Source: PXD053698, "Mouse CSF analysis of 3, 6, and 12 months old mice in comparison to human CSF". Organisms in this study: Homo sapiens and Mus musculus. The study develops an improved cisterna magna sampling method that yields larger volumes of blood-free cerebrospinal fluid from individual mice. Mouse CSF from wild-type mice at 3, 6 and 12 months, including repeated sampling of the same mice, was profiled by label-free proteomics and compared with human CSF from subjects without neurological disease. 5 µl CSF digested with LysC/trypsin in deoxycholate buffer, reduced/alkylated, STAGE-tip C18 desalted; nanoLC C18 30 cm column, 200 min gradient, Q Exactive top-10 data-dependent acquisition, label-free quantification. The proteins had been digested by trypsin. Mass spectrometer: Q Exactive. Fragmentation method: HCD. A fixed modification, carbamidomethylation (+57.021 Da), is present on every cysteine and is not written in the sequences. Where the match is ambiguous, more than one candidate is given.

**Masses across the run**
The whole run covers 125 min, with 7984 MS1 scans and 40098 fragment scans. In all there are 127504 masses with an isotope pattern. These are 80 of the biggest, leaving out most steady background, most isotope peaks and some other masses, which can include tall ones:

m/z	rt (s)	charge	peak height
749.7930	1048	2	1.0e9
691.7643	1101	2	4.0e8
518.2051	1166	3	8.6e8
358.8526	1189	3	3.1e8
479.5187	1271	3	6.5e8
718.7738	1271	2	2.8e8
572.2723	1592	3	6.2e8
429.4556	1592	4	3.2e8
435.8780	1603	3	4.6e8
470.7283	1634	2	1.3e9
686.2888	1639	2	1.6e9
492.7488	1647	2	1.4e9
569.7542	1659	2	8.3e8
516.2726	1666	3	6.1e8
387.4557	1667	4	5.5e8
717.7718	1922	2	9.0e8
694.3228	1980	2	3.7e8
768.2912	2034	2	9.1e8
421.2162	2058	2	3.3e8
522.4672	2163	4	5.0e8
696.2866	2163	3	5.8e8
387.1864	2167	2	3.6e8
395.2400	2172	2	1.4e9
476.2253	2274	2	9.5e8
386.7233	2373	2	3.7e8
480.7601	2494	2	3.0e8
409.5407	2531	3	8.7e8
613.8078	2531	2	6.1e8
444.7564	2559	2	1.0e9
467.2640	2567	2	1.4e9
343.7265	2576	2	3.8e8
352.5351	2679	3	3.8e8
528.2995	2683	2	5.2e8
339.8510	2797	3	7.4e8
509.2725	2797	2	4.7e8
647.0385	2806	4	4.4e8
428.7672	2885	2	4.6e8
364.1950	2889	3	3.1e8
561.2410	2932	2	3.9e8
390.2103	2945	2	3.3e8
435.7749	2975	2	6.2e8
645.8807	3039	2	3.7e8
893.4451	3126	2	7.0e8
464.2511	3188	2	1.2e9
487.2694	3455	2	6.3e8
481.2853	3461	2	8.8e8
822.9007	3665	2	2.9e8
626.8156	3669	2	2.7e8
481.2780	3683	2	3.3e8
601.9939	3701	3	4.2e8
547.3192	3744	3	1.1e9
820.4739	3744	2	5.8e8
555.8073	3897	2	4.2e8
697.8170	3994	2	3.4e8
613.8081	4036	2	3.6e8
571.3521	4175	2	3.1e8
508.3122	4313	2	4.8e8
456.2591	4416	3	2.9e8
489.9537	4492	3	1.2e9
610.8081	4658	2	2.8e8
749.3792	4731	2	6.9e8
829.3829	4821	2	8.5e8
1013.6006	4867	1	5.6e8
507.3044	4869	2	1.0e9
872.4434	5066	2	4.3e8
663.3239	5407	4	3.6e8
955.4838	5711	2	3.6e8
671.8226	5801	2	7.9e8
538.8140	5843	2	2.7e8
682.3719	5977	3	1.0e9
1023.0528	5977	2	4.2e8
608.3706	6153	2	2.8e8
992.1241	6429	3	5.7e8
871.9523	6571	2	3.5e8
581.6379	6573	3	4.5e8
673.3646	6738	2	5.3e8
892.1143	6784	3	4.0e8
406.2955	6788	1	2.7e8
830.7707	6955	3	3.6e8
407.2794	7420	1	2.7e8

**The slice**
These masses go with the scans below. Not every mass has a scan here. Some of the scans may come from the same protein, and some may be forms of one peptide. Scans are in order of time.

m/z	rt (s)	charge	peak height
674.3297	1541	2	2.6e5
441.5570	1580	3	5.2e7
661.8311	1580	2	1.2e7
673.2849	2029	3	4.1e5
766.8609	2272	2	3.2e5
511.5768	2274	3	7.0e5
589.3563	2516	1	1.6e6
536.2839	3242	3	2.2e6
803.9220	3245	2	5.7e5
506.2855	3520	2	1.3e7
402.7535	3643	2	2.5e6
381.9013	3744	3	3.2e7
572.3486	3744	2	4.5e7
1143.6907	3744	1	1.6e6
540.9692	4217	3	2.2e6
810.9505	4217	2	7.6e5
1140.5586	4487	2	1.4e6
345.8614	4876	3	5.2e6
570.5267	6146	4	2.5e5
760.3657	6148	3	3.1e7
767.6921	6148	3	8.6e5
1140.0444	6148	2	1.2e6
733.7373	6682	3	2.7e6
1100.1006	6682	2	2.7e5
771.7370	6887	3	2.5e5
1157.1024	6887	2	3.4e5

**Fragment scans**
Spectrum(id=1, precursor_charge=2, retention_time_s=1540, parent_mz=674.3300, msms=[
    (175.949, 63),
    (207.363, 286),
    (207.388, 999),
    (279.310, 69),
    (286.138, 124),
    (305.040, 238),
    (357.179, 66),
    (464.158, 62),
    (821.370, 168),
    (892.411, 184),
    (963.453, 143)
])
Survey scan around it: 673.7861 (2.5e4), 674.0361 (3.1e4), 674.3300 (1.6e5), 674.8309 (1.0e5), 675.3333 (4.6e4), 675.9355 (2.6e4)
Proposed sequence: GVEVAAGASSGGETR, probability 90%
Peak identities:
* 286.138 = b3
* 821.370 = y9
* 892.411 = y10
* 963.453 = y11

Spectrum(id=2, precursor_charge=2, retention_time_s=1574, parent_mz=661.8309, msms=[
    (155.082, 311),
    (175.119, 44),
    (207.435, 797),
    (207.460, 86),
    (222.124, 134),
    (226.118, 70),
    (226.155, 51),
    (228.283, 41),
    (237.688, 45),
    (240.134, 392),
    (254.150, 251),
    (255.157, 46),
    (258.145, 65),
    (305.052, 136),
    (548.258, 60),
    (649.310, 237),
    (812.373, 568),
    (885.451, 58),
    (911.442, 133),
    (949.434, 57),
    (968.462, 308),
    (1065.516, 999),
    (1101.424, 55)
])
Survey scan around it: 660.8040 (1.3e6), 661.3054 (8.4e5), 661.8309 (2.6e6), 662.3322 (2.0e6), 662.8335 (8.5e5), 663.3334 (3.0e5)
Proposed sequence: EKPGVYTNVCR, probability 99%
Peak identities:
* 155.082 = PG internal
* 175.119 = y1
* 226.155 = KP internal
* 240.134 = b2-H2O
* 254.150 = PGV internal
* 258.145 = b2
* 548.258 = y4
* 649.310 = y5
* 812.373 = y6
* 911.442 = y7
* 968.462 = y8
* 1065.516 = y9

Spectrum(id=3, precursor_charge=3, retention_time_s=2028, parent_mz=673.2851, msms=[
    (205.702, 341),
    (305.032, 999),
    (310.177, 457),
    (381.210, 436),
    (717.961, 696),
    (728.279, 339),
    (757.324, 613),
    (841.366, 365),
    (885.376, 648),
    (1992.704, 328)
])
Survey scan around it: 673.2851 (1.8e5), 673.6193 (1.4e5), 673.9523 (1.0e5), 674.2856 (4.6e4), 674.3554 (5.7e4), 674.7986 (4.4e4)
Proposed sequence: GATCHNSIYEQSCEAYK, probability 90%
Peak identities:
* 310.177 = y2
* 381.210 = y3
* 728.279 = b7
* 757.324 = y6
* 841.366 = b8
* 885.376 = y7

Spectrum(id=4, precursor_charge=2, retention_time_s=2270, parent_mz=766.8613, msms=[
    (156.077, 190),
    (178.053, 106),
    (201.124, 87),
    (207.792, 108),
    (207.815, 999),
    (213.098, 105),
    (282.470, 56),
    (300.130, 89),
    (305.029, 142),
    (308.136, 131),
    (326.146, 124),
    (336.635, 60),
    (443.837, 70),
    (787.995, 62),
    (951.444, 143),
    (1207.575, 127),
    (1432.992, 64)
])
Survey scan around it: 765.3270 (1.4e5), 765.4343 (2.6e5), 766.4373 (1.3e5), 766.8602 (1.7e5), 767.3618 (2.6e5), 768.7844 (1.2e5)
Proposed sequence: TSHPYQAALYTSGH, probability 90%
Peak identities:
* 156.077 = y1
* 213.098 = y2
* 300.130 = y3
* 308.136 = b3-H2O
* 326.146 = b3
* 1207.575 = y11

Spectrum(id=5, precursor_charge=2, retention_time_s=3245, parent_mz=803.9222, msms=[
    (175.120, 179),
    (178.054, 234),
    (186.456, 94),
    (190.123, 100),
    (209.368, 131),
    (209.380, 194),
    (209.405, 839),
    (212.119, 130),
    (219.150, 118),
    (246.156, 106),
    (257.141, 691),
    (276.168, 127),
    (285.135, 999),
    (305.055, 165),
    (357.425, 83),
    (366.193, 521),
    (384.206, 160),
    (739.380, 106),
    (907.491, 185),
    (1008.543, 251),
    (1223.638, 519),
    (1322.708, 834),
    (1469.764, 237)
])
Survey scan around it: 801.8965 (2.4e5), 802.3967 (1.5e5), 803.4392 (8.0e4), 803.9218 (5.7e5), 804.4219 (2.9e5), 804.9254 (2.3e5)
Proposed sequence: HFVSQTTGNLYIAR, probability 99%
Peak identities:
* 175.120 = y1
* 246.156 = y2
* 257.141 = a2
* 285.135 = b2
* 366.193 = b3-H2O
* 384.206 = b3
* 907.491 = y8
* 1008.543 = y9
* 1223.638 = y11
* 1322.708 = y12
* 1469.764 = y13

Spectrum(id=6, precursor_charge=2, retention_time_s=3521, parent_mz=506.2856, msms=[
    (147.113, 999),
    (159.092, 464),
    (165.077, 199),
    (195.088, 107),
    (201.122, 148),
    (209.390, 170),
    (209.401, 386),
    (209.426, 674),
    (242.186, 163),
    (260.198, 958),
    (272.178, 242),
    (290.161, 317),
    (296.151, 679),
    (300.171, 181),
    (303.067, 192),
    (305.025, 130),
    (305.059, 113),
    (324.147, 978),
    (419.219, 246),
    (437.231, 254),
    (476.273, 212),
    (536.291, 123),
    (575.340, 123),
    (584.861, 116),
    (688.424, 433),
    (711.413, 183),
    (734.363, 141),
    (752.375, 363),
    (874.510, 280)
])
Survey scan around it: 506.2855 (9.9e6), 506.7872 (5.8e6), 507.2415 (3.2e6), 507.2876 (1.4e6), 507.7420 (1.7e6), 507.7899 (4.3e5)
Proposed sequence: HWLVTDIK, probability 99%
Peak identities:
* 147.113 = y1
* 159.092 = Imm-W
* 201.122 = VT internal
* 242.186 = y2-H2O
* 260.198 = y2
* 272.178 = WL-CO internal
* 296.151 = a2
* 300.171 = WL internal
* 324.147 = b2
* 419.219 = b3-H2O
* 437.231 = b3
* 476.273 = y4
* 575.340 = y5
* 688.424 = y6
* 734.363 = b6-H2O
* 752.375 = b6
* 874.510 = y7

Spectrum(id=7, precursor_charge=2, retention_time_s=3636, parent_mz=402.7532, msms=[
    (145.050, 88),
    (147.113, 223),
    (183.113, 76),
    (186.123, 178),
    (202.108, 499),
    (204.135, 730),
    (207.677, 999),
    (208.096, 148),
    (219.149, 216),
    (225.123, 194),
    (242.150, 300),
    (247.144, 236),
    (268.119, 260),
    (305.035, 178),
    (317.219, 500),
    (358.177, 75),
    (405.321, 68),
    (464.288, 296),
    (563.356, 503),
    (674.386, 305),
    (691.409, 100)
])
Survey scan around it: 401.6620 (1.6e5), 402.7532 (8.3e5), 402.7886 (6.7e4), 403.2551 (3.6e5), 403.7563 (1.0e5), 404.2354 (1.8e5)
Proposed sequence: LQVFLGK, probability 99%
Peak identities:
* 147.113 = y1
* 186.123 = y2-H2O
* 204.135 = y2
* 219.149 = VF-CO internal
* 225.123 = b2-NH3
* 242.150 = b2
* 247.144 = VF internal
* 317.219 = y3
* 464.288 = y4
* 563.356 = y5
* 674.386 = y6-NH3
* 691.409 = y6

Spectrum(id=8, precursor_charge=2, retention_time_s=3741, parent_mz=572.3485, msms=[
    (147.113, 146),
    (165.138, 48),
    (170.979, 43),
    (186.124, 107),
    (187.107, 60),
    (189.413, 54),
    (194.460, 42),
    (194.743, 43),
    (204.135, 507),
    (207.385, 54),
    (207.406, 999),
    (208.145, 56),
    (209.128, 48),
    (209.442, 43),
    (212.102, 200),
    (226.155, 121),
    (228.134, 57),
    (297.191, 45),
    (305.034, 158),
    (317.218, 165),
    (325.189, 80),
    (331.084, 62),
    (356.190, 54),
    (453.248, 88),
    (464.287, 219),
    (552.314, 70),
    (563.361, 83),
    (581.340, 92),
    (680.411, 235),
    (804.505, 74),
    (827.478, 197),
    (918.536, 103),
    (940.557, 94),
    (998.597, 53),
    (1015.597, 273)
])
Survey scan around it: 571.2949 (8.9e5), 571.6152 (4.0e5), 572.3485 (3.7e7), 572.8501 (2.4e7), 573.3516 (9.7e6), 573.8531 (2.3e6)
Compared with scan 7, this peptide measures about 339.19 Da heavier. Recurring here: that scan's y1, y2, y3, y4 and y5. Shifted by that mass: scan 7's b2 to 581.340 (b5 here).
Proposed sequence: KPNLQVFLGK, probability 99%
Peak identities:
* 147.113 = y1
* 186.124 = y2-H2O
* 187.107 = y2-NH3
* 204.135 = y2
* 208.145 = b2-H2O
* 209.128 = b2-NH3
* 212.102 = PN internal
* 226.155 = b2
* 228.134 = NL internal
* 317.218 = y3
* 325.189 = PNL internal
* 453.248 = PNLQ internal
* 464.287 = y4
* 552.314 = PNLQV internal
* 563.361 = y5
* 581.340 = b5
* 680.411 = b6
* 804.505 = y7
* 827.478 = b7
* 918.536 = y8
* 940.557 = b8
* 1015.597 = y9

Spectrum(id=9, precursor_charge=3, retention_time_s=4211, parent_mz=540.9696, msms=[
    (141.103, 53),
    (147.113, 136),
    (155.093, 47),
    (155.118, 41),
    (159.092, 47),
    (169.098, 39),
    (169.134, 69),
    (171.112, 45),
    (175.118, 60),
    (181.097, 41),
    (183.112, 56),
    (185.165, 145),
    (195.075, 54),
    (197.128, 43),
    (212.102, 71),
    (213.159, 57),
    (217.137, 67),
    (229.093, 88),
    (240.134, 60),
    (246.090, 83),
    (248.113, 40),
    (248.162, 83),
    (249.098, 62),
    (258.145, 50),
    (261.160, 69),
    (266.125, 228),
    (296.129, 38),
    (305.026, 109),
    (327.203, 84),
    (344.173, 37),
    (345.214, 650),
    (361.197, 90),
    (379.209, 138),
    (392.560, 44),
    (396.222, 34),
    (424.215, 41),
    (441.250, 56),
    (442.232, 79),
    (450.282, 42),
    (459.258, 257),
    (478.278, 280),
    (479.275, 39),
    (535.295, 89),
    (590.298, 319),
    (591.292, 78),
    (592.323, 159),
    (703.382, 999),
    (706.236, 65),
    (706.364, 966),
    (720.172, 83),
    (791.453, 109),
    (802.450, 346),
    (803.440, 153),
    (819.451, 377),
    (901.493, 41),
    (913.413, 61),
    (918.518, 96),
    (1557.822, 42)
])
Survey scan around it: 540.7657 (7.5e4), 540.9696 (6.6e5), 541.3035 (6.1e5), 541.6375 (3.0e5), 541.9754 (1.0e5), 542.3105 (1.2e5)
Proposed sequence: HQLVGGNLVIMNPTK, probability 99%
Peak identities:
* 147.113 = y1
* 185.165 = LV-CO internal
* 212.102 = NP internal
* 213.159 = LV internal
* 229.093 = GGN internal
* 246.090 = MN internal
* 248.113 = b2-H2O
* 248.162 = y2
* 249.098 = b2-NH3
* 266.125 = b2
* 327.203 = y3-H2O
* 345.214 = y3
* 361.197 = b3-H2O
* 379.209 = b3
* 441.250 = y4-H2O
* 442.232 = y4-NH3
* 450.282 = a4
* 459.258 = y4
* 478.278 = b4
* 535.295 = b5
* 590.298 = y5
* 592.323 = b6
* 703.382 = y6
* 706.364 = b7
* 791.453 = a8
* 802.450 = y7
* 819.451 = b8
* 901.493 = b9-NH3
* 918.518 = b9

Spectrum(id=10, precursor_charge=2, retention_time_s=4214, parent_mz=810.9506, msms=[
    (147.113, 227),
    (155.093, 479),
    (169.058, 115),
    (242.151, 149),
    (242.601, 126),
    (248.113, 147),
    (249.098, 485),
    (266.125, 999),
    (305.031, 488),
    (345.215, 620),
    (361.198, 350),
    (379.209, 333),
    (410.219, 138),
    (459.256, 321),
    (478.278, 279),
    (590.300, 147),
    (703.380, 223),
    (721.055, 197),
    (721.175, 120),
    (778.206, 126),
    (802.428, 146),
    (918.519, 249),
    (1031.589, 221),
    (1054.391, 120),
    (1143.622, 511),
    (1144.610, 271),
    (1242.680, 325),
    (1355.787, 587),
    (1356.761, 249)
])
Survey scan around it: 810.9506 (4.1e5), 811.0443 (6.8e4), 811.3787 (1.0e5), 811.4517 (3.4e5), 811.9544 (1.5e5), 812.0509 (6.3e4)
Same neutral mass as scan 9, in a different charge state and at about the same time. The peaks in common include scan 9's b3, b4, b9, y1, y3, y4, y5 and y6.
Proposed sequence: HQLVGGNLVIMNPTK, probability 99%
Peak identities:
* 147.113 = y1
* 242.151 = QL internal
* 248.113 = b2-H2O
* 249.098 = b2-NH3
* 266.125 = b2
* 345.215 = y3
* 361.198 = b3-H2O
* 379.209 = b3
* 410.219 = b8²⁺
* 459.256 = y4
* 478.278 = b4
* 590.300 = y5
* 703.380 = y6
* 802.428 = prec-NH3²⁺
* 918.519 = b9
* 1031.589 = b10
* 1143.622 = y11
* 1242.680 = y12
* 1355.787 = y13

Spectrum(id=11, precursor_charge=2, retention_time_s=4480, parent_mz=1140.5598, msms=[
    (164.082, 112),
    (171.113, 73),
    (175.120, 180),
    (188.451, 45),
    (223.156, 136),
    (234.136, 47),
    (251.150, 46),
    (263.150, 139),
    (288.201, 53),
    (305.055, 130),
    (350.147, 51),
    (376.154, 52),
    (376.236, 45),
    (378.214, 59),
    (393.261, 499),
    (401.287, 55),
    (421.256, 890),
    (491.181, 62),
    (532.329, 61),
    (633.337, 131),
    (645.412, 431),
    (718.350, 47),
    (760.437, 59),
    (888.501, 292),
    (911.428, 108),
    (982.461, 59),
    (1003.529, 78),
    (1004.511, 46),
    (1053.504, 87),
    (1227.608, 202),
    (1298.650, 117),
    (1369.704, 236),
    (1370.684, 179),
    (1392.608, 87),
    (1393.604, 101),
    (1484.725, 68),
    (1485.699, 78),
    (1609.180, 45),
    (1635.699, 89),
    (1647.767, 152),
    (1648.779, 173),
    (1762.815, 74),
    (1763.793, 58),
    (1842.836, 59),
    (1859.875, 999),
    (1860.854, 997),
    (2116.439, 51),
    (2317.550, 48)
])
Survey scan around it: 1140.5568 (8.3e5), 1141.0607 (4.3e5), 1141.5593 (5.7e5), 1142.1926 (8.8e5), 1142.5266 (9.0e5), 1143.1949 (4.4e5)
Proposed sequence: AVIHPDYDAASHDQDIMLLR, probability 99%
Peak identities:
* 171.113 = b2
* 175.120 = y1
* 223.156 = IH-CO internal
* 251.150 = IH internal
* 288.201 = y2
* 350.147 = HPD internal
* 376.154 = PDY internal
* 393.261 = a4
* 401.287 = y3
* 421.256 = b4
* 491.181 = PDYD internal
* 532.329 = y4
* 633.337 = b6
* 645.412 = y5
* 760.437 = y6
* 888.501 = y7
* 911.428 = b8
* 982.461 = b9
* 1003.529 = y8
* 1053.504 = b10
* 1227.608 = y10
* 1298.650 = y11
* 1369.704 = y12
* 1392.608 = b13
* 1393.604 = b13 M+1
* 1484.725 = y13
* 1635.699 = b15
* 1647.767 = y14
* 1648.779 = y14 M+1
* 1762.815 = y15
* 1842.836 = y16-NH3
* 1859.875 = y16

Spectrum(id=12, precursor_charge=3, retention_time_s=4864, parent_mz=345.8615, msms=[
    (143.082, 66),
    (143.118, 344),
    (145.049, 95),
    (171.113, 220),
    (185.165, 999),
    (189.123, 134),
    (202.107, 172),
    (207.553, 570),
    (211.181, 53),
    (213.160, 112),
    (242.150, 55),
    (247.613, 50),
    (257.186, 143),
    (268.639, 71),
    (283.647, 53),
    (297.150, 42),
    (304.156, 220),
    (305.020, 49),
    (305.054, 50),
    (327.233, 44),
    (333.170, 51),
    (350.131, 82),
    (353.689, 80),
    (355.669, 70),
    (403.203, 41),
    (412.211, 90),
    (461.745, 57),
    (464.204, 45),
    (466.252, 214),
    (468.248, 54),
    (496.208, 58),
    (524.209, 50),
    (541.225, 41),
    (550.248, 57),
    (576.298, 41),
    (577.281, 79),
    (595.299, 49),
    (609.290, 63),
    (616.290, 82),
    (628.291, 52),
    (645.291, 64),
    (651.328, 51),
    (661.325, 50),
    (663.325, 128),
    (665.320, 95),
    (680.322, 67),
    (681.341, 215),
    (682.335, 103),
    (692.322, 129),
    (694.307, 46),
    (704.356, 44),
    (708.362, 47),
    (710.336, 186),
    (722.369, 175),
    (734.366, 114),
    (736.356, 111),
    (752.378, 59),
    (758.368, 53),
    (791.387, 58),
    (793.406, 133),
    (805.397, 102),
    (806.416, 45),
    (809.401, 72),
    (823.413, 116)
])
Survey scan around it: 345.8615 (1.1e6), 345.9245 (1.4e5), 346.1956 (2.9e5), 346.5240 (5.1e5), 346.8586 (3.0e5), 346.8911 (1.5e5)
Proposed sequence: VILVCFER, probability 70%
Peak identities:
* 185.165 = a2
* 213.160 = b2
* 355.669 = y5²⁺
* 403.203 = y6-H2O²⁺
* 412.211 = y6²⁺
* 692.322 = y5-H2O
* 710.336 = y5
* 805.397 = y6-H2O
* 823.413 = y6

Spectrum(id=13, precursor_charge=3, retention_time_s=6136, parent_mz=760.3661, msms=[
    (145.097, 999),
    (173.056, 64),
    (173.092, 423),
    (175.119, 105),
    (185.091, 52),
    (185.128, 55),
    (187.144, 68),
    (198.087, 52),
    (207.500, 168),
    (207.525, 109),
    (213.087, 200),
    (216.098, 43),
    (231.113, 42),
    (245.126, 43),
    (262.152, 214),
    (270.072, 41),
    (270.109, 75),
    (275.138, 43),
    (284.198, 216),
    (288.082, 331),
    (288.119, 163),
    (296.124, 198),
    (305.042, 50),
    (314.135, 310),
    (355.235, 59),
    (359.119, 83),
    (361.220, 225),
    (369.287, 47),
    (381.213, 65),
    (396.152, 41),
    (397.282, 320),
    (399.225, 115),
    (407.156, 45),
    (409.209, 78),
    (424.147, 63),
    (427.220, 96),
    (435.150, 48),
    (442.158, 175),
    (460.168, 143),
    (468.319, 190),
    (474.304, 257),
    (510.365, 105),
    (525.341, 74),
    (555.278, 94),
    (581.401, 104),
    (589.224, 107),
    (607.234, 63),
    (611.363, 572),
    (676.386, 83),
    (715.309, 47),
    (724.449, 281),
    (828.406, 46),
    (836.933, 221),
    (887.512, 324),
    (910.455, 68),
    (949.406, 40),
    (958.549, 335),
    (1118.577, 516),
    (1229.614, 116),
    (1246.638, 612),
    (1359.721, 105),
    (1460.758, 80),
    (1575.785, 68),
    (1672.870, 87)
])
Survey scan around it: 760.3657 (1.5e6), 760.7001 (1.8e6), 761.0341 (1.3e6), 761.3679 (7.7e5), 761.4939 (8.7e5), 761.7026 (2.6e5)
Proposed sequence: TADGDFPDTIQCAYIHLVSR, probability 99%
Peak identities:
* 145.097 = a2
* 173.056 = DG internal
* 173.092 = b2
* 175.119 = y1
* 185.091 = PD-CO internal
* 213.087 = PD internal
* 245.126 = y2-NH3
* 262.152 = y2
* 270.109 = b3-H2O
* 288.082 = DGD internal
* 288.119 = b3
* 296.124 = PDT-H2O internal
* 314.135 = PDT internal
* 359.119 = ADGD internal
* 361.220 = y3
* 427.220 = PDTI internal
* 435.150 = DGDF internal
* 442.158 = b5-H2O
* 460.168 = b5
* 474.304 = y4
* 555.278 = PDTIQ internal
* 589.224 = b6-H2O
* 607.234 = b6
* 611.363 = y5
* 715.309 = PDTIQC internal
* 724.449 = y6
* 836.933 = y14²⁺
* 887.512 = y7
* 910.455 = y15²⁺
* 958.549 = y8
* 1118.577 = y9
* 1229.614 = y10-NH3
* 1246.638 = y10
* 1359.721 = y11
* 1460.758 = y12
* 1575.785 = y13

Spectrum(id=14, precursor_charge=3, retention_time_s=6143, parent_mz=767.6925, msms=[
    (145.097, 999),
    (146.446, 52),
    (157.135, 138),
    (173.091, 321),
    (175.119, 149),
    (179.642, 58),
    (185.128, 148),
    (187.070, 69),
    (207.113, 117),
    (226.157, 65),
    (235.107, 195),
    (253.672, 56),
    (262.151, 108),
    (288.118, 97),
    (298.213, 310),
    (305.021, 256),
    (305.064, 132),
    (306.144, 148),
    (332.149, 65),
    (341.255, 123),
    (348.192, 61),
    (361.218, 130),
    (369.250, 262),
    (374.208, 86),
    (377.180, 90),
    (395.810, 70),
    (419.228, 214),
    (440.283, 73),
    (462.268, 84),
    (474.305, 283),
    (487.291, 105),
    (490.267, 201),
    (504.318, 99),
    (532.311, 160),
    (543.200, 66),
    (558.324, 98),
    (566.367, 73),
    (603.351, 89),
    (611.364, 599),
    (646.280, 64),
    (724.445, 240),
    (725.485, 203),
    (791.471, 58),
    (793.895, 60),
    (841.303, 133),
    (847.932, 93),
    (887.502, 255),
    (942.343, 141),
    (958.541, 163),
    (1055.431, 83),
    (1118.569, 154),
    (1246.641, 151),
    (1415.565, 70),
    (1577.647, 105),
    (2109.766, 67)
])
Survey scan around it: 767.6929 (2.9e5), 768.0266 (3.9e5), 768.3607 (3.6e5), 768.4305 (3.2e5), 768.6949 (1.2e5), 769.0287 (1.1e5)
Compared with scan 13, the neutral mass is about 21.98 Da heavier. Recurring here: scan 13's y3, y4, y5, y6, y7, y8, y9 and y10. Shifted by that mass, divided by the ion's charge: scan 13's y14²⁺ to 847.932.
Proposed sequence: TADGDFPDTIQCAYIHLVSR and a sodium ion in place of a proton (+21.982 Da), position not fixed by the fragments, probability 90%
Peak identities:
* 145.097 = a2
* 173.091 = b2
* 175.119 = y1
* 187.070 = AD internal
* 207.113 = AY-CO internal
* 235.107 = AY internal
* 262.151 = y2
* 288.118 = b3
* 348.192 = AYI internal
* 361.218 = y3
* 474.305 = y4
* 611.364 = y5
* 724.445 = y6
* 841.303 = b8
* 847.932 = y14²⁺
* 887.502 = y7
* 942.343 = b9
* 958.541 = y8
* 1055.431 = b10
* 1118.569 = y9
* 1246.641 = y10
* 1577.647 = b14

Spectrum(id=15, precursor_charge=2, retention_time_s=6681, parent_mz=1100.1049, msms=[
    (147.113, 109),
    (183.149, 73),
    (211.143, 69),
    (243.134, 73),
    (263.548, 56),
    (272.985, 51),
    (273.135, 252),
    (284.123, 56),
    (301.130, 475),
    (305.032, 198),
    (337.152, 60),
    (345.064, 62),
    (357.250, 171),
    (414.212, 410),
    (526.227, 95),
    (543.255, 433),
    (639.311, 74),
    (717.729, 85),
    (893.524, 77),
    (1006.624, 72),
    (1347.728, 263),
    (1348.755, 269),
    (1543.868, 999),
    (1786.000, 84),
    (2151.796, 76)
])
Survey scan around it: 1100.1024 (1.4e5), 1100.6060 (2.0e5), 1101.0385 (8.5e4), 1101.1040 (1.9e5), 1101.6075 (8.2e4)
Proposed sequence: NWIEIPVPEDIGHALVQIR, probability 90%
Peak identities:
* 183.149 = IP-CO internal
* 211.143 = IP internal
* 243.134 = IE internal
* 273.135 = a2
* 301.130 = b2
* 414.212 = b3
* 526.227 = b4-NH3
* 543.255 = b4
* 639.311 = b5-NH3
* 893.524 = y8
* 1006.624 = y9
* 1347.728 = y12
* 1543.868 = y14
* 1786.000 = y16

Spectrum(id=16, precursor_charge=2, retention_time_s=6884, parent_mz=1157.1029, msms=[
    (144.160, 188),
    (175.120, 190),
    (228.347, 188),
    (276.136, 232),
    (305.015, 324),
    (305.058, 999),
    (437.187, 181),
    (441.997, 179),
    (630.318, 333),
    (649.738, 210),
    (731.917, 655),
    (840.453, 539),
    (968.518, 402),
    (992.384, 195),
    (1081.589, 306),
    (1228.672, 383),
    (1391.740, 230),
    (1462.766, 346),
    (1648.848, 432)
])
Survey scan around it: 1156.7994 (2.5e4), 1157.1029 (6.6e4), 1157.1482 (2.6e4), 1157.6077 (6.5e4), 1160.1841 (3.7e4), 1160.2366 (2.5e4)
Proposed sequence: GAFYLLGEAYFIQPLPAASER, probability 99%
Peak identities:
* 175.120 = y1
* 276.136 = b3
* 630.318 = y6
* 840.453 = y8
* 968.518 = y9
* 1081.589 = y10
* 1228.672 = y11
* 1391.740 = y12
* 1462.766 = y13
* 1648.848 = y15

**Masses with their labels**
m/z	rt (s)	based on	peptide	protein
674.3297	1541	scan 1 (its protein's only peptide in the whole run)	GVEVAAGASSGGETR	RELT (rests on one peptide)
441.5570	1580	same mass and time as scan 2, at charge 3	EKPGVYTNVCR	KLK6
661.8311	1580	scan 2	EKPGVYTNVCR	KLK6
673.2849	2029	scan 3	GATCHNSIYEQSCEAYK	CNTNAP4
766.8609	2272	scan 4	TSHPYQAALYTSGH	KLK6
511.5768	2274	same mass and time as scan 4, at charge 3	TSHPYQAALYTSGH	KLK6
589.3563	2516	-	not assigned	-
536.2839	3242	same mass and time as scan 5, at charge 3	HFVSQTTGNLYIAR	CNTN2
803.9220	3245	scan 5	HFVSQTTGNLYIAR	CNTN2
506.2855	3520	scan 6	HWLVTDIK	PEBP4
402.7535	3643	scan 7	LQVFLGK	KLK6
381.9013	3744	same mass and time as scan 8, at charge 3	KPNLQVFLGK	KLK6
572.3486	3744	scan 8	KPNLQVFLGK	KLK6
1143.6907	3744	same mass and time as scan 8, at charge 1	KPNLQVFLGK	KLK6
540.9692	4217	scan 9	HQLVGGNLVIMNPTK	CNTN2
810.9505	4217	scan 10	HQLVGGNLVIMNPTK	CNTN2
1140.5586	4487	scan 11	AVIHPDYDAASHDQDIMLLR	KLK6
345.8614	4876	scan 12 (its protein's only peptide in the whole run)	VILVCFER (uncertain)	UNC80, if the peptide is right (rests on one peptide)
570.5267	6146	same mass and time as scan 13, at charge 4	TADGDFPDTIQCAYIHLVSR	KLK6
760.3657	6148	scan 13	TADGDFPDTIQCAYIHLVSR	KLK6
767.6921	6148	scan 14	TADGDFPDTIQCAYIHLVSR plus a sodium ion in place of a proton (+21.982 Da), site not determined	KLK6
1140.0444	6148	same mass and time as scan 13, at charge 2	TADGDFPDTIQCAYIHLVSR	KLK6
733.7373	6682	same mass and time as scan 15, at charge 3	NWIEIPVPEDIGHALVQIR	CNTN2
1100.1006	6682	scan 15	NWIEIPVPEDIGHALVQIR	CNTN2
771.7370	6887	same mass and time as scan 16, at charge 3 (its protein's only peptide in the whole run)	GAFYLLGEAYFIQPLPAASER	ADAMTS1 (rests on one peptide)
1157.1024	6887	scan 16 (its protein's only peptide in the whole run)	GAFYLLGEAYFIQPLPAASER	ADAMTS1 (rests on one peptide)

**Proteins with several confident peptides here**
- Scans 2, 4, 7, 8, 11, 13 and 14: 6 peptides of Kallikrein-6 (KLK6, Q92876). These scans cover residues 31-44, 65-74, 92-111, 146-165 and 222-232 of its 244 residues.
- Scans 5, 9, 10 and 15: 3 peptides of Contactin-2 (CNTN2, Q02246). These scans cover residues 88-102, 183-196 and 967-985 of its 1040 residues.